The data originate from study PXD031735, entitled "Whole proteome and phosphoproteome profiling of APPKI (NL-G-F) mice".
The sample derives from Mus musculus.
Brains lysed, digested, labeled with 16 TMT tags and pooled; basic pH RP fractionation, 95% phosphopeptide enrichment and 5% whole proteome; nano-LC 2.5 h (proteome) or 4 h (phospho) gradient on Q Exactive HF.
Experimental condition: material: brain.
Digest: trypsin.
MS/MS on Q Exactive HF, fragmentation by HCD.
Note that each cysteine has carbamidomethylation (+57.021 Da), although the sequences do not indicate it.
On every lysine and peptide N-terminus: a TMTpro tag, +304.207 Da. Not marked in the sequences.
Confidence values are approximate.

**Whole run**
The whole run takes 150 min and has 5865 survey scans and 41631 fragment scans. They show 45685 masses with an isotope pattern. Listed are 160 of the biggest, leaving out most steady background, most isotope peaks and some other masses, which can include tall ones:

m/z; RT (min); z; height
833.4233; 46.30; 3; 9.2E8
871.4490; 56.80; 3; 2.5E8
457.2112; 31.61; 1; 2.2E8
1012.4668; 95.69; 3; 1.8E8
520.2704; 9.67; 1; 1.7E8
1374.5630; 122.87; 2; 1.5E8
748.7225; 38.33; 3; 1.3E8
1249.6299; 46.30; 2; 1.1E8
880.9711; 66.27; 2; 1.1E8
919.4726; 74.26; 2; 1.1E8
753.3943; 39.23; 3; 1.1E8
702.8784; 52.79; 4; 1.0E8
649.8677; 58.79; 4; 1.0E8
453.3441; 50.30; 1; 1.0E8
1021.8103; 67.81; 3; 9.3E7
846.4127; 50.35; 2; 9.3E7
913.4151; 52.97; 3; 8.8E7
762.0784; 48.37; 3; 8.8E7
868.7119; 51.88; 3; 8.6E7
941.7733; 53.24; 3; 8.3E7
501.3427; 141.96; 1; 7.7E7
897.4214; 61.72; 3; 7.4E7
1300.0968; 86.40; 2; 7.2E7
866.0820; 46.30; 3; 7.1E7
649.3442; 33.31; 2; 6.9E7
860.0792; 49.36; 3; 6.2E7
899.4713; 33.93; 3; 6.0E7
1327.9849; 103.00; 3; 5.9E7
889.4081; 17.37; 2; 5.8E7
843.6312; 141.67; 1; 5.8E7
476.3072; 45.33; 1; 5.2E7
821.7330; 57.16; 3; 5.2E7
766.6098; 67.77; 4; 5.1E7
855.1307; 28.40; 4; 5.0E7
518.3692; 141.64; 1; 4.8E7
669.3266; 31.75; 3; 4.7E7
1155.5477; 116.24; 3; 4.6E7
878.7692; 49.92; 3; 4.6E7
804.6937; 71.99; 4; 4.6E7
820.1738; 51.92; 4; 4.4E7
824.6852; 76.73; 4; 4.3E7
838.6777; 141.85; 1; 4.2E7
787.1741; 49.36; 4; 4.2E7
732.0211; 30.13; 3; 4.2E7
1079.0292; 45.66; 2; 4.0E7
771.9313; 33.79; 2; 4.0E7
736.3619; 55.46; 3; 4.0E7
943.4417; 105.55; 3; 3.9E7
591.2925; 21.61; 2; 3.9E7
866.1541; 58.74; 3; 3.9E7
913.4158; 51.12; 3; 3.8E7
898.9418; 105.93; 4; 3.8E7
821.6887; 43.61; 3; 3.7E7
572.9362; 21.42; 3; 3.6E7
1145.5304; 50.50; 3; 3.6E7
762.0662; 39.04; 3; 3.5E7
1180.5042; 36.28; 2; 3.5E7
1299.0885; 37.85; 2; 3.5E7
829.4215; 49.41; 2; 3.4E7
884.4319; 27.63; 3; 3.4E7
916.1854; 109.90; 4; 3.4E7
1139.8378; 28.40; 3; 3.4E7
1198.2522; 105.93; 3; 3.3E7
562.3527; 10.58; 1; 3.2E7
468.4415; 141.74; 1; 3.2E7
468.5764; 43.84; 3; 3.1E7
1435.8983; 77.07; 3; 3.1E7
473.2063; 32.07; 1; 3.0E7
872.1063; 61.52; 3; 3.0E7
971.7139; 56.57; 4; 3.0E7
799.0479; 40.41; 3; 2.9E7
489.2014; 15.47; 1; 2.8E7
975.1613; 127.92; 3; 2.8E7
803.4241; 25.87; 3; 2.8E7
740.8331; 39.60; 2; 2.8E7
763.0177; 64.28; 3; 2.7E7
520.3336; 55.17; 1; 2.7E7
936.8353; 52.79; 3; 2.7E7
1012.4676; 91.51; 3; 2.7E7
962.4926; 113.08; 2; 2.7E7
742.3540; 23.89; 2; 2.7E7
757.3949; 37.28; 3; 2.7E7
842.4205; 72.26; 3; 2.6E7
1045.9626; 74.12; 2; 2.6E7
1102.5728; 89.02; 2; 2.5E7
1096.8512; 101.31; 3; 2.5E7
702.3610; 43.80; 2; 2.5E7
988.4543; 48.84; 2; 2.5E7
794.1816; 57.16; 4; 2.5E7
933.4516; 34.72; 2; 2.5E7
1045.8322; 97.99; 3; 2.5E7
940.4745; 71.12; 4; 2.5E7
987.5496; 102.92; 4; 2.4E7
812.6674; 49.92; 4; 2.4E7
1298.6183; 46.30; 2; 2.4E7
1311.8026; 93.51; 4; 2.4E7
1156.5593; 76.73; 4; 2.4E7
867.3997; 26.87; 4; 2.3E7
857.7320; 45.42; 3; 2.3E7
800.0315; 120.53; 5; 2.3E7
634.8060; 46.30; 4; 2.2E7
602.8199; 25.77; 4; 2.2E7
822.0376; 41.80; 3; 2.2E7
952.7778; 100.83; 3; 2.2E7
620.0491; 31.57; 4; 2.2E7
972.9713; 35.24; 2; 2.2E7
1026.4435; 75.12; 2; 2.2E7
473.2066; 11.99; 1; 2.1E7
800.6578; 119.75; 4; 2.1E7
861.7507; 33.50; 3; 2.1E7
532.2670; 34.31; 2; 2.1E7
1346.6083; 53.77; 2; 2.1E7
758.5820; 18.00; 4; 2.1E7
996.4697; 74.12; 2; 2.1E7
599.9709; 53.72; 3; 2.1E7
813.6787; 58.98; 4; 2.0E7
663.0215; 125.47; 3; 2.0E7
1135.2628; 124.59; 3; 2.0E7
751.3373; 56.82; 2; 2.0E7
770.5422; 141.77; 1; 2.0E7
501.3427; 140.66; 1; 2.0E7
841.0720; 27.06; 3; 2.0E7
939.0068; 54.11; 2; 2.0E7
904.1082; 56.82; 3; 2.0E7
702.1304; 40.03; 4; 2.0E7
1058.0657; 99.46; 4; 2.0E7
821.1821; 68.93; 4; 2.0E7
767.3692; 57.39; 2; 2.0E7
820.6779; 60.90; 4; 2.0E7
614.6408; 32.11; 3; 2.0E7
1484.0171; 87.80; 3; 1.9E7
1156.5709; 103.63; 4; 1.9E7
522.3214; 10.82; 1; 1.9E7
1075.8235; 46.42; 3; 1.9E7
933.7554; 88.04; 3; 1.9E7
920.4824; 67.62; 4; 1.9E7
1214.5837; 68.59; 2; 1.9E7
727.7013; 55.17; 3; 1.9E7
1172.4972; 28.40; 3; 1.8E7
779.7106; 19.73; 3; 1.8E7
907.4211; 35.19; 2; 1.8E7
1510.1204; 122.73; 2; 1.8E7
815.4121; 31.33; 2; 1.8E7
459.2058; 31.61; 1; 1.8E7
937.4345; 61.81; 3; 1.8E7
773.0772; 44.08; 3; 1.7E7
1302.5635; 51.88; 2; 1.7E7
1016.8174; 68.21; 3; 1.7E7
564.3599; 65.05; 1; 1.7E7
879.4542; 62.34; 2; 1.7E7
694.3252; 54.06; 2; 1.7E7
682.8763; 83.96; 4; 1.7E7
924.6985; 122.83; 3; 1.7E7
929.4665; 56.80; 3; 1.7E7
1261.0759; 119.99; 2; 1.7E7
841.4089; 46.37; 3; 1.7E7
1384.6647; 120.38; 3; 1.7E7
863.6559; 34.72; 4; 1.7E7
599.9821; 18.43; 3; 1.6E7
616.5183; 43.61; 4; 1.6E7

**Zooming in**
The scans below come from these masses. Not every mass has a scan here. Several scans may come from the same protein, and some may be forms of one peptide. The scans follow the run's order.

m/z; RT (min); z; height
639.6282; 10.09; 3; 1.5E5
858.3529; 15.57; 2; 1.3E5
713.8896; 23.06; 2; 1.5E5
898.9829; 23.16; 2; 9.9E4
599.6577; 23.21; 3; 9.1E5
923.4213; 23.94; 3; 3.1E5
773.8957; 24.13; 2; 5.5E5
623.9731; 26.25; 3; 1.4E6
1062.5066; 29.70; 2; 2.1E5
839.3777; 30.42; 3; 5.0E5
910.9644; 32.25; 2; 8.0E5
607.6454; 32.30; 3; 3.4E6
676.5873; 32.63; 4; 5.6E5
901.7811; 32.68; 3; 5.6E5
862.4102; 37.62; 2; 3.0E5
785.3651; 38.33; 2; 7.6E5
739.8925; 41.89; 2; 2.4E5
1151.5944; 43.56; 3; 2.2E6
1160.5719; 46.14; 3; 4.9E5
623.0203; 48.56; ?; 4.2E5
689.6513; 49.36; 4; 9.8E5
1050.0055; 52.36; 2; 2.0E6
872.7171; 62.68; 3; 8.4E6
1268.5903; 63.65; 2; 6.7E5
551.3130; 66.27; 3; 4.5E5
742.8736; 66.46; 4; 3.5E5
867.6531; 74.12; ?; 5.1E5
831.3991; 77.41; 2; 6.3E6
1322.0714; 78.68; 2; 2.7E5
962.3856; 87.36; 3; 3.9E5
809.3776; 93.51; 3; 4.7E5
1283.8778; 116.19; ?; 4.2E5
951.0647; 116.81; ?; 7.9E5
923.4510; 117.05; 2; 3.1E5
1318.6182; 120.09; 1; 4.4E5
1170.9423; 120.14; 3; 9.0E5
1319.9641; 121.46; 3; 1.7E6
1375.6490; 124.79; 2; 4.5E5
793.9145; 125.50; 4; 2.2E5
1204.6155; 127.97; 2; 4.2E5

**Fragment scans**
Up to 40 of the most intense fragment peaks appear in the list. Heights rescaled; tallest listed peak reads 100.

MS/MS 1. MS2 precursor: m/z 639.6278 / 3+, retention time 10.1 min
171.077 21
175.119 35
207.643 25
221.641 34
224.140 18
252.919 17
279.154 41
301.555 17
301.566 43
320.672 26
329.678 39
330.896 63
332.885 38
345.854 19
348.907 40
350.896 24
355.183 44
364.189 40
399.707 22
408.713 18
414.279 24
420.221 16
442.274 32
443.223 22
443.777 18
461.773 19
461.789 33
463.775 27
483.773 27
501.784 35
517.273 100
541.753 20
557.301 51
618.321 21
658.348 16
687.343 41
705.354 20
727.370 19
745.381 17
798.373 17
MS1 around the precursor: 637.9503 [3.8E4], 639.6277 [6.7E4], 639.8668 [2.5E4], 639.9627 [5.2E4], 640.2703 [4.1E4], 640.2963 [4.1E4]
Peak annotations: y1 +R at 175.119 | y4 +ASS at 420.221 | y5 +P at 517.273 | y6 +T at 618.321 | y7 +S at 705.354 | b1 +H at 442.274 | b1^2 at 221.641 | b2 +D at 557.301 | b2^2 at 279.154 | b3 +T at 658.348 | b3^2 at 329.678 | b4 +S at 745.381 | b5^2 +A at 408.713 | y7-18 at 687.343 | b3-18^2 at 320.672 | b4-18 at 727.370 | b4-18^2 at 364.189 | b5-18^2 at 399.707 | b6-98^2 at 443.223 | a1 at 414.279
Candidates:
#1 HDTSAS[Phospho]TQSTPASSR - 0.60
#2 HDTS[Phospho]ASTQSTPASSR - 0.25
#3 HDTSASTQS[Phospho]TPASSR - 0.05
#4 HDTSAST[Phospho]QSTPASSR - 0.05
The fragments leave the site open.

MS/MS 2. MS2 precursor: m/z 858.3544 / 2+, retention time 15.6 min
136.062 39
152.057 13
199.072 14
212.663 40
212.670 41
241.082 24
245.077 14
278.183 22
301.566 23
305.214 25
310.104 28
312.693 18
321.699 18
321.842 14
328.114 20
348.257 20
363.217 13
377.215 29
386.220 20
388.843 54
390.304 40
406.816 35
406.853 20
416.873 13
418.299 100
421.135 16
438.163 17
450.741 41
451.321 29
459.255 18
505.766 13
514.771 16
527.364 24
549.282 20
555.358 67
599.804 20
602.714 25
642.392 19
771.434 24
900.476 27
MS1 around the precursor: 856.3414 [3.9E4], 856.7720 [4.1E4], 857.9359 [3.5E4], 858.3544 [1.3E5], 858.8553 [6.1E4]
Peak annotations: b1 +I at 418.299 | b2 +H at 555.358 | b3 +S at 642.392 | b4 +E at 771.434 | b5 +E at 900.476 | b5^2 at 450.741 | b6^2 +Q at 514.771 | y2-18 at 245.077 | b6-18^2 at 505.766 | b7-98^2 at 549.282 | a1 at 390.304 | a2 at 527.364 | cleaved tag at 305.214
Candidates:
#1 IHSEEQS[Phospho]EEED - 0.99

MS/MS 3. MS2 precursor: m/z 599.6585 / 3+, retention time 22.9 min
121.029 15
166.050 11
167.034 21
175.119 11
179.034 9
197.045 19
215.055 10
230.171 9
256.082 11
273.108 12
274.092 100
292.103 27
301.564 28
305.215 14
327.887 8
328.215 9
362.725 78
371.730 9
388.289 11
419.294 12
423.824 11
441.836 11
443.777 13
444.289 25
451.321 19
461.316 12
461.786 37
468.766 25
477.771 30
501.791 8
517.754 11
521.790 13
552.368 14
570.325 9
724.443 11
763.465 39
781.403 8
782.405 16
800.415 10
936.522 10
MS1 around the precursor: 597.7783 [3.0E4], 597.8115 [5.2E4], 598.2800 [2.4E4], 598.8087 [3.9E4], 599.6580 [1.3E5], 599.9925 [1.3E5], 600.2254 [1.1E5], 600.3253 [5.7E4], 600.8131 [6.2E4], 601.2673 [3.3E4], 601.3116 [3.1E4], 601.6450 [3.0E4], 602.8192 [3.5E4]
Peak annotations: y1 +K at 451.321 | y2 +T at 552.368 | y4 +PN at 763.465 | b1 +R at 461.316 | b3^2 +PP at 328.215 | b6^2 +S[Phospho]PD at 517.754 | b4-98 at 724.443 | b4-98^2 at 362.725 | b6-98 at 936.522 | b6-98^2 at 468.766 | cleaved tag at 305.215
Candidates:
#1 RPPS[Phospho]PDPNTK - 0.99

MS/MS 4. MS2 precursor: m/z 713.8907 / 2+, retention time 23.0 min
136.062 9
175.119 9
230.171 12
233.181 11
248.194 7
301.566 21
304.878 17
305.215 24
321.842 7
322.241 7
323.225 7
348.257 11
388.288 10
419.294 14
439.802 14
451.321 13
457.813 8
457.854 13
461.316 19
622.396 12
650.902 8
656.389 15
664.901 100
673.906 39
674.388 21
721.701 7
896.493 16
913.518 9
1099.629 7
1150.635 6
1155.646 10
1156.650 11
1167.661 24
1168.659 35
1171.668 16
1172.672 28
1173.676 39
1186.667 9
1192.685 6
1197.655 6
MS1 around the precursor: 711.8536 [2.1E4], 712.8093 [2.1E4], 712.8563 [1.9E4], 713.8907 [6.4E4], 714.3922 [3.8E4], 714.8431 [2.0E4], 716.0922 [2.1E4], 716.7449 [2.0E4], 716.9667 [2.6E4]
Peak annotations: y1 +K at 451.321 | b1 +R at 461.316 | b4-98 at 674.388 | p-98^2 at 664.901 | cleaved tag at 305.215
Candidates:
#1 RSGS[Phospho]FGK - 0.55
#2 RS[Phospho]GSFGK - 0.40
The fragments leave the site open.

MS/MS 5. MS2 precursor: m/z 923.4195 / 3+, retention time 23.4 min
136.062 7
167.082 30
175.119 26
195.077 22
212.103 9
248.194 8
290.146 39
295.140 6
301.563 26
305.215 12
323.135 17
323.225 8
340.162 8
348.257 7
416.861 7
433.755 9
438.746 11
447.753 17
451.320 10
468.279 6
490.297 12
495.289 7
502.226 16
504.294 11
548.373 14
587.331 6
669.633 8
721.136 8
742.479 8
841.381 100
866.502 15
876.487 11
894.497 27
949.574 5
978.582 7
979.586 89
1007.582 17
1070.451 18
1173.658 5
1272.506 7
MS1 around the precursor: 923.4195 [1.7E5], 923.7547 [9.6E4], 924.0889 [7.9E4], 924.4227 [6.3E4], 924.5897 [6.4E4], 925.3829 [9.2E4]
Peak annotations: y1 +R at 175.119 | y2 +D at 290.146 | y4 +PD at 502.226 | y7 +PNQ at 841.381 | y10 +GGD at 1070.451 | y12 +SD at 1272.506 | b6 at 894.497 | b6^2 at 447.753 | b7 +I at 1007.582 | b7^2 at 504.294 | b6-18 at 876.487 | b6-18^2 at 438.746 | b7-18^2 at 495.289 | b9-98 at 1173.658 | b9-98^2 at 587.331 | a6 at 866.502 | a7 at 979.586 | internal-PN at 212.103 | internal-PNQ at 340.162 | cleaved tag at 305.215
Candidates:
#1 RGSTTSIPS[Phospho]PQSDGGDPNQPDDR - 0.90

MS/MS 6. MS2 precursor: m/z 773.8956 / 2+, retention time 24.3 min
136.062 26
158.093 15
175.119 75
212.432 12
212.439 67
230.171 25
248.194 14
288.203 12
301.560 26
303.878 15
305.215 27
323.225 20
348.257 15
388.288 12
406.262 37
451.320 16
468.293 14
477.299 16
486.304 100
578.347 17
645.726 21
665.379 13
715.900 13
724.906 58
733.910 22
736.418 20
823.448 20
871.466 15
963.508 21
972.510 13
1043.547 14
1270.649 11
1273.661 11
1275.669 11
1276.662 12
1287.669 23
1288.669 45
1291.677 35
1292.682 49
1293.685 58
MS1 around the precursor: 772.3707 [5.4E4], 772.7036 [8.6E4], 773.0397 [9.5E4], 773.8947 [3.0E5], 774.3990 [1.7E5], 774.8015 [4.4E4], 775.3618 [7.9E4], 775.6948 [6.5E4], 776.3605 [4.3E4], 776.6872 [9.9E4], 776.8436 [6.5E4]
Peak annotations: y1 +R at 175.119 | y2 +L at 288.203 | y4 +PT at 486.304 | b1 +T at 406.262 | b2 +A at 477.299 | b3 +T at 578.347 | b4 +S at 665.379 | b5 +A at 736.418 | b6 +S at 823.448 | y1-17 at 158.093 | y4-18 at 468.293 | y9-98 at 871.466 | y10-98 at 972.510 | y11-98 at 1043.547 | b8-98 at 963.508 | p-98^2 at 724.906 | cleaved tag at 305.215
Candidates:
#1 TATSASAS[Phospho]PTLR - 0.98

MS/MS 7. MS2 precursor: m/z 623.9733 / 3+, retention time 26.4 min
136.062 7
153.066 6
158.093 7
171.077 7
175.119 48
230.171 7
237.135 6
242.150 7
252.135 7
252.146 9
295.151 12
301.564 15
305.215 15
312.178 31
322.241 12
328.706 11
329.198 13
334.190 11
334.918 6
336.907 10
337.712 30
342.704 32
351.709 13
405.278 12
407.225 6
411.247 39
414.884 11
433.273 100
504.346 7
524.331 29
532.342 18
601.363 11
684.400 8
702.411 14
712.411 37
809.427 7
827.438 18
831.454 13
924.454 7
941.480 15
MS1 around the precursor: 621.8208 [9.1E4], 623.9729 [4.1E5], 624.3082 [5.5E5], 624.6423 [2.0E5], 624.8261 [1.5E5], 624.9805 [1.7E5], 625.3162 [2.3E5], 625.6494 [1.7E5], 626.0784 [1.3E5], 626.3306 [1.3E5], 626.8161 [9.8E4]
Peak annotations: y1 +R at 175.119 | y2 +H at 312.178 | y3 +V at 411.247 | y4 +L at 524.331 | y6 +ST at 712.411 | y7 +D at 827.438 | y8 +N at 941.480 | b1 +Q at 433.273 | b2 +V at 532.342 | y1-17 at 158.093 | y2-17 at 295.151 | y7-18 at 809.427 | y8-17 at 924.454 | b3-98 at 601.363 | b4-98 at 702.411 | b5-98 at 831.454 | a1 at 405.278 | a2 at 504.346 | internal-VH at 237.135 | cleaved tag at 305.215
Candidates:
#1 QVS[Phospho]TENDSTLVHR - 0.70
#2 QVST[Phospho]ENDSTLVHR - 0.25
The fragments leave the site open.

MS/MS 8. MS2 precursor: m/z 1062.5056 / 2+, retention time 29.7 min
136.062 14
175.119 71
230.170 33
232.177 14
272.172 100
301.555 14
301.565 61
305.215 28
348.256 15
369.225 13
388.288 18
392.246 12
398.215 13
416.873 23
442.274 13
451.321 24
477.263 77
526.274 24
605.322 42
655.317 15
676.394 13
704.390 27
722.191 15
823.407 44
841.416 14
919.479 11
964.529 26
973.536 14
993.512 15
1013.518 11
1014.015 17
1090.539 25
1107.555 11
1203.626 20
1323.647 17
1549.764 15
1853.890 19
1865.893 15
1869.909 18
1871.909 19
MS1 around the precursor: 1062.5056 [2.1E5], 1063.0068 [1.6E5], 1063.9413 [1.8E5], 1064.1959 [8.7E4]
Peak annotations: y1 +R at 175.119 | y2 +P at 272.172 | b2 +GD at 477.263 | b3 +Q at 605.322 | b4 +V at 704.390 | b6 +SQ at 919.479 | b8 +NG at 1090.539 | b9 +L at 1203.626 | y4-98 at 398.215 | y5-98 at 526.274 | y6-98 at 655.317 | y8-98 at 823.407 | y10-98 at 993.512 | y11-98 at 1107.555 | y15-98 at 1549.764 | a4 at 676.394 | p-98^2 at 1013.518 | cleaved tag at 305.215 | p-98^2+i at 1014.015
Candidates:
#1 GDQVSQNGLPAEQGS[Phospho]PR - 0.99

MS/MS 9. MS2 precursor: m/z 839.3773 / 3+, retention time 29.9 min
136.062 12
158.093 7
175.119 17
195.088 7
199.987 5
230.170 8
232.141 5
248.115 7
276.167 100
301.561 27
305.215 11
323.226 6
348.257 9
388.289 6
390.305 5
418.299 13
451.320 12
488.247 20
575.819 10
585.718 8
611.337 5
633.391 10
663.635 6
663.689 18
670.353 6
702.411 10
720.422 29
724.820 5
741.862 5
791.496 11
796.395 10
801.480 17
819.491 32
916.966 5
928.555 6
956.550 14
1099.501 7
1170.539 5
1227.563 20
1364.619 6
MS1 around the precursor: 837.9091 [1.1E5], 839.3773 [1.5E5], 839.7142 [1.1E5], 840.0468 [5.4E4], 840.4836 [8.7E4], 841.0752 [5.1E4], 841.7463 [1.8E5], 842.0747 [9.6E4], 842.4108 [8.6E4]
Peak annotations: y1 +R at 175.119 | y2 +T at 276.167 | y4 +PD at 488.247 | b1 +L at 418.299 | b3 +SQ at 633.391 | b4 +S at 720.422 | b5 +V at 819.491 | b6 +H at 956.550 | b8^2 +HG at 575.819 | b9^2 +A at 611.337 | y1-17 at 158.093 | y6-98 at 670.353 | b4-18 at 702.411 | b5-18 at 801.480 | a1 at 390.305 | a5 at 791.496 | a6 at 928.555 | internal-HG at 195.088 | cleaved tag at 305.215
Candidates:
#1 LSQSVHHGASSEGS[Phospho]LS[Phospho]PDTR - 0.50
#2 LSQSVHHGASS[Phospho]EGSLS[Phospho]PDTR - 0.25
#3 LSQSVHHGAS[Phospho]SEGSLS[Phospho]PDTR - 0.20
The fragments leave the site open.

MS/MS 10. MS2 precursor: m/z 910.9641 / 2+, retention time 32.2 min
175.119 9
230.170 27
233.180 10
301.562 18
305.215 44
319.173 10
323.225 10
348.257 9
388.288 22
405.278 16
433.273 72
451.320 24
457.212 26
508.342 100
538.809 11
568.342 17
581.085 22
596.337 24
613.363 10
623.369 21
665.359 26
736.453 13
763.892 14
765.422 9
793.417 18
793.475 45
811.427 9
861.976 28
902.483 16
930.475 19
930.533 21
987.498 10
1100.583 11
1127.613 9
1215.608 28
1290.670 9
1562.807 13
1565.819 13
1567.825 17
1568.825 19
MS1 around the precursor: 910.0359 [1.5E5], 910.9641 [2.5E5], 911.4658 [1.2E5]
Peak annotations: y1 +K at 451.320 | y2 +G at 508.342 | y3 +D at 623.369 | y4 +L at 736.453 | y5 +G at 793.475 | y6 +H at 930.533 | b1 +Q at 433.273 | b2 +Y at 596.337 | y8-98 at 1127.613 | y9-98 at 1290.670 | b3-98 at 665.359 | b4-98 at 793.417 | b5-98 at 930.475 | b6-98 at 987.498 | b7-98 at 1100.583 | b8-98 at 1215.608 | a1 at 405.278 | a2 at 568.342 | p-98^2 at 861.976 | cleaved tag at 305.215
Candidates:
#1 QYS[Phospho]QHGLDGK - 0.99

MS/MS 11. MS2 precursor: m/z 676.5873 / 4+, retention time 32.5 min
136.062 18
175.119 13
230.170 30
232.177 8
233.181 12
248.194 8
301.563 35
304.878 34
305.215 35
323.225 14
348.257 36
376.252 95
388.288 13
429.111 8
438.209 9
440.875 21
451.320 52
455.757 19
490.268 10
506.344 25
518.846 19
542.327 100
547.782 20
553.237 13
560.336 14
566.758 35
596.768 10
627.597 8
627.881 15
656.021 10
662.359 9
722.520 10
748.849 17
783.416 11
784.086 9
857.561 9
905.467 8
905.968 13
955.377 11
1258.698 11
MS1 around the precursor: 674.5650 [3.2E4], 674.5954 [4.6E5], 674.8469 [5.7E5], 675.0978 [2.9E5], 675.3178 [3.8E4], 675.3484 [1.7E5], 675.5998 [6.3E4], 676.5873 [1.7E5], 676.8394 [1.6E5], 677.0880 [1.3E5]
Peak annotations: y1 +K at 451.320 | y4^2 +AGK at 506.344 | b1 +A at 376.252 | b3-98 at 542.327 | b6-98^2 at 455.757 | b8-98^2 at 596.768 | a1 at 348.257 | cleaved tag at 305.215
Candidates:
#1 APS[Phospho]PRDS[Phospho]DAESDAGKK - 0.80
#2 APS[Phospho]PRDSDAES[Phospho]DAGKK - 0.10
The fragments leave the site open.

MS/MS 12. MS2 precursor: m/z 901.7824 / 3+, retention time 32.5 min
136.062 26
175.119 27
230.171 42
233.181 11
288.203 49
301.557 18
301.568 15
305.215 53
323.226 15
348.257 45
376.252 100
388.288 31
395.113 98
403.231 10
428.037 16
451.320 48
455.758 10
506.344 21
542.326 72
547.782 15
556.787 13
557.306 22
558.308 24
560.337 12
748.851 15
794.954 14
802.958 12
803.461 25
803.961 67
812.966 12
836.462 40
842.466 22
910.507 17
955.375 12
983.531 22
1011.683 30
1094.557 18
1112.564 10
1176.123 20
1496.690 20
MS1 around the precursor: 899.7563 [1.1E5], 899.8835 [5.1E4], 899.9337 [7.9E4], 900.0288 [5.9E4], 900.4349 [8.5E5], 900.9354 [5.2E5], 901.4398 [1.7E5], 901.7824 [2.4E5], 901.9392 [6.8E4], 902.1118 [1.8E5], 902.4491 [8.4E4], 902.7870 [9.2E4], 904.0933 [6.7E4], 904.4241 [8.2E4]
Peak annotations: y1 +K at 451.320 | y4 +AGK at 1011.683 | y4^2 at 506.344 | b1 +A at 376.252 | y13-98^2 at 983.531 | b3-98 at 542.326 | b6-98 at 910.507 | b6-98^2 at 455.758 | b8-98 at 1112.564 | b8-98^2 at 556.787 | a1 at 348.257 | cleaved tag at 305.215
Candidates:
#1 APS[Phospho]PRDSDAES[Phospho]DAGKK - 0.90

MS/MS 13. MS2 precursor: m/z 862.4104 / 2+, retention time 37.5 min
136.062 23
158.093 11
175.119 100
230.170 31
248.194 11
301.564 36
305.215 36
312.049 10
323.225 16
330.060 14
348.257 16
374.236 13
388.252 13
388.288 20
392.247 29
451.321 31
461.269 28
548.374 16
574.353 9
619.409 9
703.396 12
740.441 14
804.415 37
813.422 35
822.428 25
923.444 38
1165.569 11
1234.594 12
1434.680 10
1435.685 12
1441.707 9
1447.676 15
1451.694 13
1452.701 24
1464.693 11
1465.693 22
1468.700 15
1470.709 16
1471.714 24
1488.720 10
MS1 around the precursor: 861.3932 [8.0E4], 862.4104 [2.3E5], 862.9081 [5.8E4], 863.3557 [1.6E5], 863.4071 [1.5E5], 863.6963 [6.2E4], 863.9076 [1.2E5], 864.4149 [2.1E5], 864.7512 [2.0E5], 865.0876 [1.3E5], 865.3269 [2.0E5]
Peak annotations: y1 +R at 175.119 | y9 at 923.444 | y11 +LE at 1165.569 | b1 +S at 392.247 | b11 at 1434.680 | y1-17 at 158.093 | y12-98 at 1234.594 | b2-98 at 461.269 | b3-98 at 574.353 | b4-98 at 703.396 | p-98^2 at 813.422 | cleaved tag at 305.215 | b11+i at 1435.685
Candidates:
#1 SS[Phospho]LETGSSLSTDR - 0.95

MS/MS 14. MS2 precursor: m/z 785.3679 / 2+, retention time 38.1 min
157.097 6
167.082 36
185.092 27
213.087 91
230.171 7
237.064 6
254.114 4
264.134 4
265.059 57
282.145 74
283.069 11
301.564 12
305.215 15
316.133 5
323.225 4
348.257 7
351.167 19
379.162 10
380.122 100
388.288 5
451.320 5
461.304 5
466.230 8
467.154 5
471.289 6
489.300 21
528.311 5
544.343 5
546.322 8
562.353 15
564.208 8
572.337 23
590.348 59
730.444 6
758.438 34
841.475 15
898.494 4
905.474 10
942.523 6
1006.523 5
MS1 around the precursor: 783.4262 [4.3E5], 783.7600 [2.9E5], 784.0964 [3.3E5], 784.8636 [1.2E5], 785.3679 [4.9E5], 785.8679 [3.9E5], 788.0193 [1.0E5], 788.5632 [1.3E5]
Peak annotations: y2 +S[Phospho]P at 283.069 | y3 +P at 380.122 | y4 +S at 467.154 | y5 +P at 564.208 | b2 +PS at 489.300 | b3 +T at 590.348 | b5 +PA at 758.438 | b6 +M[Oxidation] at 905.474 | b7 +T at 1006.523 | y2-98 at 185.092 | y2-18 at 265.059 | y3-98 at 282.145 | y5-98 at 466.230 | b2-18 at 471.289 | b3-18 at 572.337 | b6-64 at 841.475 | b7-64 at 942.523 | a2 at 461.304 | a3 at 562.353 | a5 at 730.444 | internal-PAM[Oxidation] at 316.133 | cleaved tag at 305.215
Candidates:
#1 PSTPAM[Oxidation]TPSPS[Phospho]P - 0.99

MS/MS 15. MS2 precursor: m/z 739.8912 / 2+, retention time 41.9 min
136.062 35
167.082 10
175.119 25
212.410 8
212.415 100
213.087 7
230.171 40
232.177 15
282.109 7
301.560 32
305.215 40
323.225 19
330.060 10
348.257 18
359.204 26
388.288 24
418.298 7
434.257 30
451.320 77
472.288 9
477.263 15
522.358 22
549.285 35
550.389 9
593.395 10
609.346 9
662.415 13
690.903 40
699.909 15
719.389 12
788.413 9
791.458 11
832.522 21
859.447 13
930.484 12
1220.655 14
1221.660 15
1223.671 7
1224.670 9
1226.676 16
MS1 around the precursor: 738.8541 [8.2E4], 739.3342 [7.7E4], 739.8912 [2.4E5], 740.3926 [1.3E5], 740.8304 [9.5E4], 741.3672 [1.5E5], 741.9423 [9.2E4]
Peak annotations: y1 +K at 451.320 | y2 +A at 522.358 | y3 +A at 593.395 | b1 +E at 434.257 | b2 +D at 549.285 | b4 +GI at 719.389 | y4-98 at 662.415 | y6-98 at 832.522 | b5-98 at 788.413 | b6-98 at 859.447 | p-98^2 at 690.903 | cleaved tag at 305.215
Candidates:
#1 EDGIS[Phospho]AAK - 0.99

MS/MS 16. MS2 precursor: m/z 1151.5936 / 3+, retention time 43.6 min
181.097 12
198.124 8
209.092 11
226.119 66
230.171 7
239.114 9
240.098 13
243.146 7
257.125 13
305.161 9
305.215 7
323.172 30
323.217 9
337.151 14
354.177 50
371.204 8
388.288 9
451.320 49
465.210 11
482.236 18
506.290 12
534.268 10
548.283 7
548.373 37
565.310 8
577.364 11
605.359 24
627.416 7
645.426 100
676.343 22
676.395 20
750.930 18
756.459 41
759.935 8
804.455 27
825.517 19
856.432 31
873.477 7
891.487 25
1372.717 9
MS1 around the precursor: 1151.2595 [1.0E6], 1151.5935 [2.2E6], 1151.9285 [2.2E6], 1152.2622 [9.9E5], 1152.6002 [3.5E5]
Peak annotations: y1 +K at 451.320 | y2 +P at 548.373 | y3 +P at 645.426 | y3^2 at 323.217 | b3 +GSG at 506.290 | b4 +V at 605.359 | b5 +A at 676.395 | b6 +Q at 804.455 | b7 +S at 891.487 | b11 at 1372.717 | y3-18 at 627.416 | y5-98 at 825.517 | y11-98^2 at 750.930 | b7-18 at 873.477 | a4 at 577.364 | internal-PQ-28 at 198.124 | internal-PQ at 226.119 | internal-QQ at 257.125 | internal-QPP at 323.172 | internal-PQQ at 354.177 | internal-PQQQ at 482.236 | internal-PPQPQ at 548.283 | internal-PQQQPP at 676.343 | cleaved tag at 305.215
Candidates:
#1 GSGVAQSPQQQPQQQPPQPQQPT[Phospho]PPK isolated at M+1 - 0.85
#2 another sequence or form - 0.15

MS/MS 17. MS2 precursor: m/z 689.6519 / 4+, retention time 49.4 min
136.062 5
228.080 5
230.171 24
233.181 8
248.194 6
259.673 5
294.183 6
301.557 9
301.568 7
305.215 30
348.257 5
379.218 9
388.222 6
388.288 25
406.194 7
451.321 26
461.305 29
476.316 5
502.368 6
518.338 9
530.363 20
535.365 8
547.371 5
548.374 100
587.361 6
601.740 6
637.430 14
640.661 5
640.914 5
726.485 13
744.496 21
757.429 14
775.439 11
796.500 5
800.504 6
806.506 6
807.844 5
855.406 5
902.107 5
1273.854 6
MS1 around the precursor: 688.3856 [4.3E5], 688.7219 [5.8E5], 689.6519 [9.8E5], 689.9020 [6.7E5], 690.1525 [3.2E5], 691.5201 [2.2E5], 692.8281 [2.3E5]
Peak annotations: y1 +K at 451.321 | y2 +P at 548.374 | y4 +PV at 744.496 | y6 +PK at 1273.854 | y6^2 at 637.430 | y8^2 +PK at 902.107 | y8^3 at 601.740 | b2 +GR at 518.338 | b2^2 at 259.673 | y2-18 at 530.363 | y4-18 at 726.485 | b3-98 at 587.361 | b3-98^2 at 294.183 | b5-98 at 855.406 | cleaved tag at 305.215
Candidates:
#1 GRS[Phospho]TS[Phospho]PKPKPVPK - 0.90
#2 GRS[Phospho]T[Phospho]SPKPKPVPK - 0.05
The fragments leave the site open.

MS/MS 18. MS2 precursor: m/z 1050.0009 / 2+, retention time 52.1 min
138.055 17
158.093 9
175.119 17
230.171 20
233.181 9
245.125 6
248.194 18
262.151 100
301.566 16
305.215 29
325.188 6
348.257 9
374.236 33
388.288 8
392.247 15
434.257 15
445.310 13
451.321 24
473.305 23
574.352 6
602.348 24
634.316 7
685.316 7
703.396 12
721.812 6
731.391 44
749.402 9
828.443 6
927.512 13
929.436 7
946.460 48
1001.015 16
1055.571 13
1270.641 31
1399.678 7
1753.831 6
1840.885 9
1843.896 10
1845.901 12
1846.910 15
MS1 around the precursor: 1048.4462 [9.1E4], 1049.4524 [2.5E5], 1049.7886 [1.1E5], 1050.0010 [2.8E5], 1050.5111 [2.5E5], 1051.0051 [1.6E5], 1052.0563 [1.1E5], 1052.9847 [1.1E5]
Peak annotations: y1 +R at 175.119 | y2 +S at 262.151 | y6 at 634.316 | y10 at 946.460 | y13 +PVQ at 1270.641 | y14 +E at 1399.678 | y1-17 at 158.093 | y2-17 at 245.125 | y10-17 at 929.436 | b2-98 at 473.305 | b3-98 at 602.348 | b4-98 at 731.391 | b5-98 at 828.443 | b6-98 at 927.512 | b7-98 at 1055.571 | p-98^2 at 1001.015 | internal-PVQ at 325.188 | cleaved tag at 305.215
Candidates:
#1 S[Phospho]VEEPVQPGGTGLSDSR - 0.99

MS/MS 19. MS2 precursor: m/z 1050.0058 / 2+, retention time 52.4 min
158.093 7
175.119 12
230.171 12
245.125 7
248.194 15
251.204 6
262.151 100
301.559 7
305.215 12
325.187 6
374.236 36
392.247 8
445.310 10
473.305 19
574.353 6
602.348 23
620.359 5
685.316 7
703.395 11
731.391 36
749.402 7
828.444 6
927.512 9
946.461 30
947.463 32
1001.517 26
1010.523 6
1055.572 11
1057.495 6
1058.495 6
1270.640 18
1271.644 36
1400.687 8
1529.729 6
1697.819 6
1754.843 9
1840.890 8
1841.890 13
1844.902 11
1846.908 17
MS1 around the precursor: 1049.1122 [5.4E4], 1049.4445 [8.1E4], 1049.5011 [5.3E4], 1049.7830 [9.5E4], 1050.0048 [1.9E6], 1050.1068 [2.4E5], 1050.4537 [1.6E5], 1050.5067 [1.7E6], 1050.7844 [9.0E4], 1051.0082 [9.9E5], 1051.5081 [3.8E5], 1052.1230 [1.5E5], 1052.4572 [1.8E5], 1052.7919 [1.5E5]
The same precursor as scan 18 and at about the same time. Shared peaks include scan 18's y1, y2, y10 and y13.
Peak annotations: y1 +R at 175.119 | y2 +S at 262.151 | y10 at 946.461 | y13 +PVQ at 1270.640 | y1-17 at 158.093 | y2-17 at 245.125 | y11-17 at 1057.495 | b2-98 at 473.305 | b3-98 at 602.348 | b4-98 at 731.391 | b5-98 at 828.444 | b6-98 at 927.512 | b7-98 at 1055.572 | internal-PVQ at 325.187 | cleaved tag at 305.215 | y10+i at 947.463 | y11-17+i at 1058.495
Candidates:
#1 S[Phospho]VEEPVQPGGTGLSDSR - 0.99

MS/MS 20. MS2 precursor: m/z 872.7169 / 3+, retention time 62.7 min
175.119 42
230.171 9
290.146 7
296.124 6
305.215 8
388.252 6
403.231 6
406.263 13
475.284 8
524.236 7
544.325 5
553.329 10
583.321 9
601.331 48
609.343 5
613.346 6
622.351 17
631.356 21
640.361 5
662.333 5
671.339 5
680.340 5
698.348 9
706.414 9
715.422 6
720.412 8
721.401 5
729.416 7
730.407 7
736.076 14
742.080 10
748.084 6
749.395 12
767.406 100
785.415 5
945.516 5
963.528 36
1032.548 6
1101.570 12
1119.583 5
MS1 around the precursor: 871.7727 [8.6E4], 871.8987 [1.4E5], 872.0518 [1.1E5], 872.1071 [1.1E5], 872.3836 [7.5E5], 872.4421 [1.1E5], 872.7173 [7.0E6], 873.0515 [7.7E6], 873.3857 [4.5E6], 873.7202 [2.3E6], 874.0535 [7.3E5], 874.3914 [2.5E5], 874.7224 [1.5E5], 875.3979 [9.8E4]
Peak annotations: y1 +R at 175.119 | y2 +D at 290.146 | y3 +L at 403.231 | y5 +PT at 601.331 | b1 +T at 406.263 | y5-18 at 583.321 | y7-98 at 767.406 | y9-98 at 963.528 | b2-98 at 475.284 | cleaved tag at 305.215
Candidates:
#1 TS[Phospho]S[Phospho]KESS[Phospho]PVPS[Phospho]PTLDR - 0.35
#2 TS[Phospho]SKES[Phospho]S[Phospho]PVPS[Phospho]PTLDR - 0.30
#3 TSS[Phospho]KES[Phospho]S[Phospho]PVPS[Phospho]PTLDR - 0.15
#4 TS[Phospho]S[Phospho]KES[Phospho]SPVPS[Phospho]PTLDR - 0.05
The fragments leave the site open.

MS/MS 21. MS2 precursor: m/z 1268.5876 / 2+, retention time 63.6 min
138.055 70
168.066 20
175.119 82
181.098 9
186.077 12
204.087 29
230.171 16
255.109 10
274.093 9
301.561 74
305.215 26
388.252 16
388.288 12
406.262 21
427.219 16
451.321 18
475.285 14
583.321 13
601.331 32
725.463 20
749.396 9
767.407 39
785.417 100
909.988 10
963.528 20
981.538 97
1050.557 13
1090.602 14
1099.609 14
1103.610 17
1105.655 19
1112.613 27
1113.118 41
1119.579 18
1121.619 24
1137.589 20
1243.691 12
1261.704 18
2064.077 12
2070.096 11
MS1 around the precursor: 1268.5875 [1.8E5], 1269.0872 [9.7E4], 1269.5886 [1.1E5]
Peak annotations: y1 +R at 175.119 | y5 at 601.331 | y7 +PS at 785.417 | y9 +PV at 981.538 | b1 +T at 406.262 | y5-18 at 583.321 | y7-18 at 767.407 | y9-18 at 963.528 | y10-98 at 1050.557 | y11-98 at 1137.589 | b2-98 at 475.285 | internal-PTLD at 427.219 | cleaved tag at 305.215
Candidates:
#1 TS[Phospho]S[Phospho]KESS[Phospho]PVPSPTLDR - 0.55
#2 TS[Phospho]SKES[Phospho]S[Phospho]PVPSPTLDR - 0.15
#3 TSS[Phospho]KES[Phospho]S[Phospho]PVPSPTLDR - 0.05
#4 TS[Phospho]S[Phospho]KESSPVPS[Phospho]PTLDR - 0.05
#5 another sequence or form - 0.20
The fragments leave the site open.

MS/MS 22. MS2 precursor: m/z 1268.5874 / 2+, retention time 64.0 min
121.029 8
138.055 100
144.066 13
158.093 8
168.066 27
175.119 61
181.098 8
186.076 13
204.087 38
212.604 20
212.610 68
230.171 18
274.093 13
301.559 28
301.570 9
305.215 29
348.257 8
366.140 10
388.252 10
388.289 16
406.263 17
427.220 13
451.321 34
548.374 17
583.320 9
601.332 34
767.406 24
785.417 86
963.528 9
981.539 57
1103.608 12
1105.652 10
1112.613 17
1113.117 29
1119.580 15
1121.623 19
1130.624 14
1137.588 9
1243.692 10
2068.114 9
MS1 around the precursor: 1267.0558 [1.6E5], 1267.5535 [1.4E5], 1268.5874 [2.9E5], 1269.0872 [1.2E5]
Peak annotations: y1 +R at 175.119 | y5 at 601.332 | y7 +PS at 785.417 | y9 +PV at 981.539 | b1 +T at 406.263 | y1-17 at 158.093 | y5-18 at 583.320 | y7-18 at 767.406 | y9-18 at 963.528 | y11-98 at 1137.588 | internal-PTLD at 427.220 | cleaved tag at 305.215
Candidates:
#1 TS[Phospho]S[Phospho]KESS[Phospho]PVPSPTLDR - 0.65
#2 TS[Phospho]SKES[Phospho]S[Phospho]PVPSPTLDR - 0.05
#3 another sequence or form - 0.30
The fragments leave the site open.

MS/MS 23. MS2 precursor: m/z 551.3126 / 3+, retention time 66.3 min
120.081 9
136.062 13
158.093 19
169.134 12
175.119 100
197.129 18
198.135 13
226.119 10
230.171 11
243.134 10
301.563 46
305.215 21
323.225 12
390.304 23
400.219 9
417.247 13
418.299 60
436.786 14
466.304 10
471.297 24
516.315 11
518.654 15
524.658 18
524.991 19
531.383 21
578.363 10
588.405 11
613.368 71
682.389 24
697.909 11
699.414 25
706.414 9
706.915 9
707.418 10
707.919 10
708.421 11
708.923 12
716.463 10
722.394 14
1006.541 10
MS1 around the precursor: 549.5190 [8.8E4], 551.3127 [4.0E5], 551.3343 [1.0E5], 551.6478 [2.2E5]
Peak annotations: y1 +R at 175.119 | y3 +LE at 417.247 | y4 +V at 516.315 | y5 +P at 613.368 | b1 +L at 418.299 | b2 +L at 531.383 | b3 +G at 588.405 | b4 +Q at 716.463 | b5^2 +R at 436.786 | y1-17 at 158.093 | y3-17 at 400.219 | y6-98 at 682.389 | b6-98^2 at 471.297 | a1 at 390.304 | p-98^3 at 518.654 | internal-PV-28 at 169.134 | internal-PV at 197.129 | internal-LE at 243.134 | cleaved tag at 305.215
Candidates:
#1 LLGQRS[Phospho]PVLER - 0.99

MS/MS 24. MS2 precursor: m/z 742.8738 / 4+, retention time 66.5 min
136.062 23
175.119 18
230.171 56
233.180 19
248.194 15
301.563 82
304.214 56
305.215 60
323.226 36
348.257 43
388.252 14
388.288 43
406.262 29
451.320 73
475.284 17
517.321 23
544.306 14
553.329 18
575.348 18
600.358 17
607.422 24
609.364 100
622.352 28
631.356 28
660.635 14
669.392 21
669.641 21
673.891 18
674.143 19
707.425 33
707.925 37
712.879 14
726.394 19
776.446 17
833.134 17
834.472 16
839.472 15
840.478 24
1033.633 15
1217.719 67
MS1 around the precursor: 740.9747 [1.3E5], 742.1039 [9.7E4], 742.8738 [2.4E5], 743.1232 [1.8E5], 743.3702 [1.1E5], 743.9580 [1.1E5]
Peak annotations: y1 +K at 451.320 | y2 +R at 607.422 | y2^2 at 304.214 | y6 at 1033.633 | y6^2 at 517.321 | y8 +PS at 1217.719 | y8^2 at 609.364 | y10^2 +PV at 707.425 | b1 +T at 406.262 | y8-18^2 at 600.358 | b2-98 at 475.284 | cleaved tag at 305.215 | y10^2+i at 707.925
Candidates:
#1 TS[Phospho]S[Phospho]KESS[Phospho]PVPSPTLDRK - 0.30
#2 TS[Phospho]SKES[Phospho]S[Phospho]PVPSPTLDRK - 0.25
#3 TSS[Phospho]KES[Phospho]S[Phospho]PVPSPTLDRK - 0.15
#4 TS[Phospho]S[Phospho]KES[Phospho]SPVPSPTLDRK - 0.05
#5 another sequence or form - 0.25
The fragments leave the site open.

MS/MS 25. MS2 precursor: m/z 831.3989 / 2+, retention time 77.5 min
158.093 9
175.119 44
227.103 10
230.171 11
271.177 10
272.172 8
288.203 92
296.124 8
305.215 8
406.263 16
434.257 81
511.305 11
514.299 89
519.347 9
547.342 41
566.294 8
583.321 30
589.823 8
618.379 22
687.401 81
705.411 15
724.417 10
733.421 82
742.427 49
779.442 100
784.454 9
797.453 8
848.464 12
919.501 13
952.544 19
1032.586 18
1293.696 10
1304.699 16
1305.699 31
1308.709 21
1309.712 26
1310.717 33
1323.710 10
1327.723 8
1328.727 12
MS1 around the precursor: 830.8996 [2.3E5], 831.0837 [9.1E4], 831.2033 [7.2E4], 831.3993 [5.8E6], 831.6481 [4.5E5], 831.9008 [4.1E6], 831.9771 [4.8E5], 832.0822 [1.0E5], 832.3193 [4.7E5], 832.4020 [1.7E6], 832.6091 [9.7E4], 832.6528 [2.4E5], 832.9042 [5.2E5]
Peak annotations: y1 +R at 175.119 | y2 +L at 288.203 | y4 +PE at 514.299 | b1 +E at 434.257 | b2 +L at 547.342 | b3 +A at 618.379 | y1-17 at 158.093 | y2-17 at 271.177 | y5-98 at 583.321 | y7-98 at 779.442 | b4-98 at 687.401 | b5-98 at 784.454 | a1 at 406.263 | a2 at 519.347 | internal-PE at 227.103 | cleaved tag at 305.215
Candidates:
#1 ELAS[Phospho]PVS[Phospho]PELR - 0.99

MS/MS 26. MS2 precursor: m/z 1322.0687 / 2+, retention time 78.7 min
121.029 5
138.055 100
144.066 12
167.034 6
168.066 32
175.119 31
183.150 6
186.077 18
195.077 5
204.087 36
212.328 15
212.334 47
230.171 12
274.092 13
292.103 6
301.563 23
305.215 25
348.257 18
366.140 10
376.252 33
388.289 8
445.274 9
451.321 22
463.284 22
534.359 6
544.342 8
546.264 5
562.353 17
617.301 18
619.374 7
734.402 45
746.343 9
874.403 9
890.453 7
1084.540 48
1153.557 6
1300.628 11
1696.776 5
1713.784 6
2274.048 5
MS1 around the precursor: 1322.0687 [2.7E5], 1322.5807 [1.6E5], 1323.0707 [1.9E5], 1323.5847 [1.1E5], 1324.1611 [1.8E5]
Peak annotations: y1 +R at 175.119 | y4 +QQD at 546.264 | y5 +A at 617.301 | y6 +E at 746.343 | y7 +Q at 874.403 | y9 +PI at 1084.540 | b1 +A at 376.252 | b2 +S at 463.284 | b3 +V at 562.353 | b4 +G at 619.374 | b5 +D at 734.402 | y10-98 at 1153.557 | y11-98 at 1300.628 | b2-18 at 445.274 | b3-18 at 544.342 | b7-98 at 890.453 | a1 at 348.257 | a3 at 534.359 | cleaved tag at 305.215
Candidates:
#1 ASVGDS[Phospho]SQEFS[Phospho]PIQEAQQDR - 0.50
#2 ASVGDSS[Phospho]QEFS[Phospho]PIQEAQQDR - 0.45
The fragments leave the site open.

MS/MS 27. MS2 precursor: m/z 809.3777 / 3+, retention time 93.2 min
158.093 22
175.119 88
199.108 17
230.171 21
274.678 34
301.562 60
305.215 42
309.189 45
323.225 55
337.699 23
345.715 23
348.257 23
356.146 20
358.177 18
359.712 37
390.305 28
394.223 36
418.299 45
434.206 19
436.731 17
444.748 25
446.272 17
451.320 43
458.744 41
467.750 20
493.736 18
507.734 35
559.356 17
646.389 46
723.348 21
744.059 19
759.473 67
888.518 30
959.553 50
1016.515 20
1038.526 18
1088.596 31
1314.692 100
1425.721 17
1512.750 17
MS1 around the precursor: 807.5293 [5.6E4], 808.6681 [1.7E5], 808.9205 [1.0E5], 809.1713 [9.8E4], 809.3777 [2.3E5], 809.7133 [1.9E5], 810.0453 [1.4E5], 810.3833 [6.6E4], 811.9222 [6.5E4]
Peak annotations: y1 +R at 175.119 | y4 +SLA at 446.272 | y5 +L at 559.356 | y6 +S at 646.389 | y7 +L at 759.473 | y8 +E at 888.518 | y9 +A at 959.553 | y10 +E at 1088.596 | y12 +PE at 1314.692 | b2^2 +SR at 274.678 | b3^2 +S[Phospho] at 358.177 | y1-17 at 158.093 | y13-18 at 1425.721 | y14-98 at 1512.750 | b3-98^2 at 309.189 | b4-98^2 at 359.712 | b6-98^2 at 507.734 | internal-EPE at 356.146 | cleaved tag at 305.215
Candidates:
#1 SRS[Phospho]TS[Phospho]EPEEAELSLSLAR - 0.90

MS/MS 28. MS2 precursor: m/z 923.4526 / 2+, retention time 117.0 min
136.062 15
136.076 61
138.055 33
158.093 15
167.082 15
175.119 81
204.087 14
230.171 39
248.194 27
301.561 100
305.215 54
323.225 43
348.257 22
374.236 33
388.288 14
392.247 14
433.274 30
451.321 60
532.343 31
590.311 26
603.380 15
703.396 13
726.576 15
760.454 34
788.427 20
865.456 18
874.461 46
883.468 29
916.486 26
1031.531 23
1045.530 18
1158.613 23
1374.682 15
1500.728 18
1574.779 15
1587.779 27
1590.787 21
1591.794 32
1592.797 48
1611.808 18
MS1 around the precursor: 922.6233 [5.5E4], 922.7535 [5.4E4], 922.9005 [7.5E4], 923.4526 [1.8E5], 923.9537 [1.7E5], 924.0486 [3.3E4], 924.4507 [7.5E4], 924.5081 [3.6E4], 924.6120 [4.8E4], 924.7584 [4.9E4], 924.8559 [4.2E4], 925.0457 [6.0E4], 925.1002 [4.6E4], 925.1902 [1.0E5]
Peak annotations: y1 +R at 175.119 | y7 at 788.427 | y8 +Q at 916.486 | y9 +E at 1045.530 | y10 +I at 1158.613 | y12 +SE at 1374.682 | y1-17 at 158.093 | b3-98 at 590.311 | b4-98 at 703.396 | b7-98 at 1031.531 | p-98^2 at 874.461 | cleaved tag at 305.215
Candidates:
#1 S[Phospho]SEIEQAVQSLDR - 0.85
#2 SS[Phospho]EIEQAVQSLDR - 0.15
The fragments leave the site open.

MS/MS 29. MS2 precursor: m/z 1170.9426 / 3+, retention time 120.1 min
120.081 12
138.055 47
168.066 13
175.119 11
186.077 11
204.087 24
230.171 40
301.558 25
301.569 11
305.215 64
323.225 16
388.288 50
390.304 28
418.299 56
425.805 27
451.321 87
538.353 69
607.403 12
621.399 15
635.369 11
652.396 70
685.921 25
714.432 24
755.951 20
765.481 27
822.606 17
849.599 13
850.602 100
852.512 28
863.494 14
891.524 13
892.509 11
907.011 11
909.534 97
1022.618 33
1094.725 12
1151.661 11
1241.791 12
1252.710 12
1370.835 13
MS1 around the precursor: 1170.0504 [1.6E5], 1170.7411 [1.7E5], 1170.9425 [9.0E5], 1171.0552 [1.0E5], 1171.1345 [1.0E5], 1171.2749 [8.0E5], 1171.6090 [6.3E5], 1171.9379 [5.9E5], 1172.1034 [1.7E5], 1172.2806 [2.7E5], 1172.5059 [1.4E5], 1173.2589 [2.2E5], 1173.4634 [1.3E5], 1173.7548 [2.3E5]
Peak annotations: y1 +K at 451.321 | y2 +S at 538.353 | y3 +N at 652.396 | y4 +L at 765.481 | y5 +S at 852.512 | y6 +G at 909.534 | y7 +I at 1022.618 | y8 +E at 1151.661 | y9 +T at 1252.710 | b1 +L at 418.299 | b2 +K at 850.602 | b2^2 at 425.805 | b4 +PF at 1094.725 | b5 +F at 1241.791 | b5^2 at 621.399 | b6 +E at 1370.835 | b6^2 at 685.921 | b7^2 +G at 714.432 | y3-17 at 635.369 | y6-18 at 891.524 | y6-17 at 892.509 | a1 at 390.304 | a2 at 822.606 | immonium F at 120.081 | cleaved tag at 305.215
Candidates:
#1 LKPFFEGM[Oxidation]SQSS[Phospho]SQTEIGSLNSK - 0.25
#2 LKPFFEGM[Oxidation]SQS[Phospho]SSQTEIGSLNSK - 0.25
#3 LKPFFEGM[Oxidation]S[Phospho]QSSSQTEIGSLNSK - 0.20
#4 LKPFFEGM[Oxidation]SQSSS[Phospho]QTEIGSLNSK - 0.20
The fragments leave the site open.

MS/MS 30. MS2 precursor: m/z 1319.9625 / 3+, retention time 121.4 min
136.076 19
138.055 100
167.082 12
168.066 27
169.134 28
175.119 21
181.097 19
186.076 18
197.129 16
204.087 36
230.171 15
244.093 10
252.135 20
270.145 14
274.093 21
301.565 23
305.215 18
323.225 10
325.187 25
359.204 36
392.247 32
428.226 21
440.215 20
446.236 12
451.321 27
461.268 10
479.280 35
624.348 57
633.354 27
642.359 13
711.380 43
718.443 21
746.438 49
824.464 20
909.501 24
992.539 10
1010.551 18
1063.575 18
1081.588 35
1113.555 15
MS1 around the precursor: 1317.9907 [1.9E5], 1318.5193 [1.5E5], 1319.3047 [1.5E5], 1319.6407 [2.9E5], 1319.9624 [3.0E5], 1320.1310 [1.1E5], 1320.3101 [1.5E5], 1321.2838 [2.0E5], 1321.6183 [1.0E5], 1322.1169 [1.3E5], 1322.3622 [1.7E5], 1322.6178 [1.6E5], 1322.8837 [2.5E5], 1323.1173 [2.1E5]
Peak annotations: y1 +R at 175.119 | y3 +PS at 359.204 | b1 +S at 392.247 | b2 +S at 479.280 | b4 +PG at 633.354 | b5 +L at 746.438 | b6 +Y at 909.501 | b7 +T at 1010.551 | b8 +A at 1081.588 | y4-98 at 428.226 | y6-98 at 624.348 | y7-98 at 711.380 | y8-98 at 824.464 | y11-98 at 1113.555 | b2-18 at 461.268 | b7-18 at 992.539 | b8-18 at 1063.575 | a5 at 718.443 | internal-PV-28 at 169.134 | internal-PV at 197.129 | internal-QD at 244.093 | internal-TAP-18 at 252.135 | internal-TAP at 270.145 | internal-PVQ at 325.187 | internal-PVQD at 440.215 | immonium Y at 136.076 | cleaved tag at 305.215
Candidates:
#1 SSPGLYTAPVQDSLQPTAVS[Phospho]PTYSSDISPVS[Phospho]PSR isolated at M+2 - 0.25
#2 SSPGLYTAPVQDSLQPTAVS[Phospho]PTYSSDIS[Phospho]PVSPSR isolated at M+2 - 0.25
#3 SSPGLYTAPVQDS[Phospho]LQPTAVSPTYSSDISPVS[Phospho]PSR isolated at M+2 - 0.05
#4 SSPGLYTAPVQDS[Phospho]LQPTAVSPTYSSDIS[Phospho]PVSPSR isolated at M+2 - 0.05
#5 another sequence or form - 0.40
The fragments leave the site open.

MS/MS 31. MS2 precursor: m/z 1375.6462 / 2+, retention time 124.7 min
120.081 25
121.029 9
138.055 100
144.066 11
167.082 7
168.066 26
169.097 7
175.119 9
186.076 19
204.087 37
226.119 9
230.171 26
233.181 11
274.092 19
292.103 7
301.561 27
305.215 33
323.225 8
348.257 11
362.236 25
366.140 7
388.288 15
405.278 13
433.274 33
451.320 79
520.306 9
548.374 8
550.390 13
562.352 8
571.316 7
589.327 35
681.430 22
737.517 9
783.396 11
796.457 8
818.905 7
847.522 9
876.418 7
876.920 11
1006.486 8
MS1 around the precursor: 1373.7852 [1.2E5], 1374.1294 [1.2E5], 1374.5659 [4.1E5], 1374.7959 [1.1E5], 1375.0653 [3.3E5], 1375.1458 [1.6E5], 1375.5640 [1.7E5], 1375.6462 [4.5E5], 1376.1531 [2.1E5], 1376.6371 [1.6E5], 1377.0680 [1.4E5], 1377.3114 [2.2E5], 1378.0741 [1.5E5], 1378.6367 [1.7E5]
Peak annotations: y1 +K at 451.320 | y2 +V at 550.390 | y3 +M at 681.430 | y4 +D at 796.457 | b1 +G at 362.236 | b2 +A at 433.274 | b3 +S at 520.306 | b4-98 at 589.327 | a2 at 405.278 | immonium F at 120.081 | cleaved tag at 305.215
Candidates:
#1 GASS[Phospho]PDM[Oxidation]EPSYGGGLFDMVK isolated at M+1 - 0.75
#2 GASSPDM[Oxidation]EPSY[Phospho]GGGLFDMVK isolated at M+1 - 0.05
#3 GASSPDM[Oxidation]EPS[Phospho]YGGGLFDMVK isolated at M+1 - 0.05
The fragments leave the site open.

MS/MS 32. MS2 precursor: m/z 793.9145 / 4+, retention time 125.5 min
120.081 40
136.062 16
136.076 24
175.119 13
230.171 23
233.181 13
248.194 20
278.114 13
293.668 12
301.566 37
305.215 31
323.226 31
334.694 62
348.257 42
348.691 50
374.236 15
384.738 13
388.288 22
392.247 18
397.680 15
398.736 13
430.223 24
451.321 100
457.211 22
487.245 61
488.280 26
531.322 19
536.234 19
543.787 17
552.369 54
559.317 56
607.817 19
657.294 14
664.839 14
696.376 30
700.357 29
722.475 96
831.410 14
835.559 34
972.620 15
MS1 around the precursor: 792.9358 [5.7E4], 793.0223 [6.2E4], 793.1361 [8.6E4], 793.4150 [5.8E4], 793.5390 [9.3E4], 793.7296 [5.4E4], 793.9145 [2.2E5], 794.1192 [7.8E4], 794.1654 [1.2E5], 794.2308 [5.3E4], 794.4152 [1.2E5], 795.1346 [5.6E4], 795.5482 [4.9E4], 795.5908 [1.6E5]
Peak annotations: y1 +K at 451.321 | y2 +T at 552.369 | y4 +GL at 722.475 | y5 +L at 835.559 | y6 +H at 972.620 | b3 +S[Phospho]NA at 657.294 | b4^2 +H at 397.680 | b6^2 +YN at 536.234 | b2-98 at 488.280 | b3-98 at 559.317 | b4-98 at 696.376 | b4-98^2 at 348.691 | b5-98^2 at 430.223 | b6-98^2 at 487.245 | b7-98^2 at 543.787 | b8-98^2 at 607.817 | b9-98^2 at 664.839 | b10-98^2 at 700.357 | internal-YN at 278.114 | immonium F at 120.081 | immonium Y at 136.076 | cleaved tag at 305.215
Candidates:
#1 S[Phospho]NAHYNLQNAFNLAEQHLGLTK isolated at M+1 - 0.98

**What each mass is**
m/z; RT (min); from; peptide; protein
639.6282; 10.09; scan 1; HDTSAS[Phospho]TQSTPASSR (site uncertain); Sptbn1
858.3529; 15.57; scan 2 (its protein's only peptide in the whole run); IHSEEQS[Phospho]EEED; Zfp37 (rests on one peptide)
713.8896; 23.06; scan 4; RSGS[Phospho]FGK (site uncertain); Klc2
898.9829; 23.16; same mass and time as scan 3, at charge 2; RPPS[Phospho]PDPNTK; Sptbn1
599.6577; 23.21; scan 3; RPPS[Phospho]PDPNTK; Sptbn1
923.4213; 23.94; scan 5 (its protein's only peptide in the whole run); RGSTTSIPS[Phospho]PQSDGGDPNQPDDR; Mb21d2 (rests on one peptide)
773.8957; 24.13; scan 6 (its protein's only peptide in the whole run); TATSASAS[Phospho]PTLR; Dnajc6 (rests on one peptide)
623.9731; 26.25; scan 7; QVS[Phospho]TENDSTLVHR (site uncertain); Mycbp2
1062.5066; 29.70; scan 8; GDQVSQNGLPAEQGS[Phospho]PR; Sptbn1
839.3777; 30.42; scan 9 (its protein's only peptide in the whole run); LSQSVHHGASSEGS[Phospho]LS[Phospho]PDTR (site uncertain); Wasf3 (rests on one peptide)
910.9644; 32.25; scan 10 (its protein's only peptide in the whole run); QYS[Phospho]QHGLDGK; Exoc7 (rests on one peptide)
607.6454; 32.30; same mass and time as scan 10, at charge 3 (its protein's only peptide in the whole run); QYS[Phospho]QHGLDGK; Exoc7 (rests on one peptide)
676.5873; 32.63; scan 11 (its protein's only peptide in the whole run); APS[Phospho]PRDS[Phospho]DAESDAGKK (site uncertain); Mtcl1 (rests on one peptide)
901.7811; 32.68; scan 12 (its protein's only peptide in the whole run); APS[Phospho]PRDSDAES[Phospho]DAGKK; Mtcl1 (rests on one peptide)
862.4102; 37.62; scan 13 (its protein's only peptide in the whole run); SS[Phospho]LETGSSLSTDR; Iqsec1 (rests on one peptide)
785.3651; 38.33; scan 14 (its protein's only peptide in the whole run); PSTPAM[Oxidation]TPSPS[Phospho]P; Cpne6 (rests on one peptide)
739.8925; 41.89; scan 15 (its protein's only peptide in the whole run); EDGIS[Phospho]AAK; Gnao1 (rests on one peptide)
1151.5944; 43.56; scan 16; GSGVAQSPQQQPQQQPPQPQQPT[Phospho]PPK isolated at M+1; Pacs1
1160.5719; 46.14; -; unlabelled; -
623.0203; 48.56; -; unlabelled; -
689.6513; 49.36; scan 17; GRS[Phospho]TS[Phospho]PKPKPVPK (site uncertain); Mycbp2
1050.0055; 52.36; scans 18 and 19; S[Phospho]VEEPVQPGGTGLSDSR; Klc2
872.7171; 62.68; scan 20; TS[Phospho]S[Phospho]KESS[Phospho]PVPS[Phospho]PTLDR (site uncertain); Sptbn1
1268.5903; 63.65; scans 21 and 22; TS[Phospho]S[Phospho]KESS[Phospho]PVPSPTLDR (uncertain); Sptbn1, if the peptide is right
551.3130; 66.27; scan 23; LLGQRS[Phospho]PVLER; Synpo
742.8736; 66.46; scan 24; TS[Phospho]S[Phospho]KESS[Phospho]PVPSPTLDRK (only a guess); Sptbn1, if the peptide is right
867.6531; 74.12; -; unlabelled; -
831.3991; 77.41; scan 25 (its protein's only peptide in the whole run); ELAS[Phospho]PVS[Phospho]PELR; Ubr4 (rests on one peptide)
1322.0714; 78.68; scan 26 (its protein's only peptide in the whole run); ASVGDS[Phospho]SQEFS[Phospho]PIQEAQQDR (site uncertain); Rusc2 (rests on one peptide)
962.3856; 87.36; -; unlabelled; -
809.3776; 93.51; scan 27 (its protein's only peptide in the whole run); SRS[Phospho]TS[Phospho]EPEEAELSLSLAR; Lysmd2 (rests on one peptide)
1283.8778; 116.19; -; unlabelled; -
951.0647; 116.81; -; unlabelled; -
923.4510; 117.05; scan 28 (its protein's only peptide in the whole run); S[Phospho]SEIEQAVQSLDR (site uncertain); Arpc5l (rests on one peptide)
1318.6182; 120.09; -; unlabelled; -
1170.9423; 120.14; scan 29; LKPFFEGM[Oxidation]SQSS[Phospho]SQTEIGSLNSK (site uncertain); Pacs1
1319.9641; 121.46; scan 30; SSPGLYTAPVQDSLQPTAVS[Phospho]PTYSSDISPVS[Phospho]PSR isolated at M+2 (only a guess); Synpo, if the peptide is right
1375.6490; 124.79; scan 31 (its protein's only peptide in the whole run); GASS[Phospho]PDM[Oxidation]EPSYGGGLFDMVK isolated at M+1 (site uncertain); Dnajc6 (rests on one peptide)
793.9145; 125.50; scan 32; S[Phospho]NAHYNLQNAFNLAEQHLGLTK isolated at M+1; Sptbn1
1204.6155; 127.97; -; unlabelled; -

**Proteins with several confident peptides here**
- Scans 1, 3, 8, 20, 21 and 32: 5 peptides of Spectrin beta chain, non-erythrocytic 1 (Sptbn1, Q62261). These scans cover residues 228-249, 2099-2108, 2123-2139, 2158-2173 and 2310-2324 of its 2363 residues. Scans 22 and 24 may belong here too.
- Scans 4, 18 and 19: 2 peptides of Kinesin light chain (Klc2, Q91YS4). These scans cover residues 539-545 and 586-602 of its 619 residues.
- Scans 6 and 31: 2 peptides of Auxilin (Dnajc6, Q80TZ3). These scans cover residues 33-52 and 588-599 of its 938 residues.
- Scans 7 and 17: 2 peptides of E3 ubiquitin-protein ligase MYCBP2 (Mycbp2, Q7TPH6). These scans cover residues 1619-1631 and 2966-2978 of its 4749 residues.
- Scans 16 and 29: 2 peptides of Phosphofurin acidic cluster sorting protein 1 (Pacs1, Q8K212). These scans cover residues 22-47 and 397-419 of its 961 residues.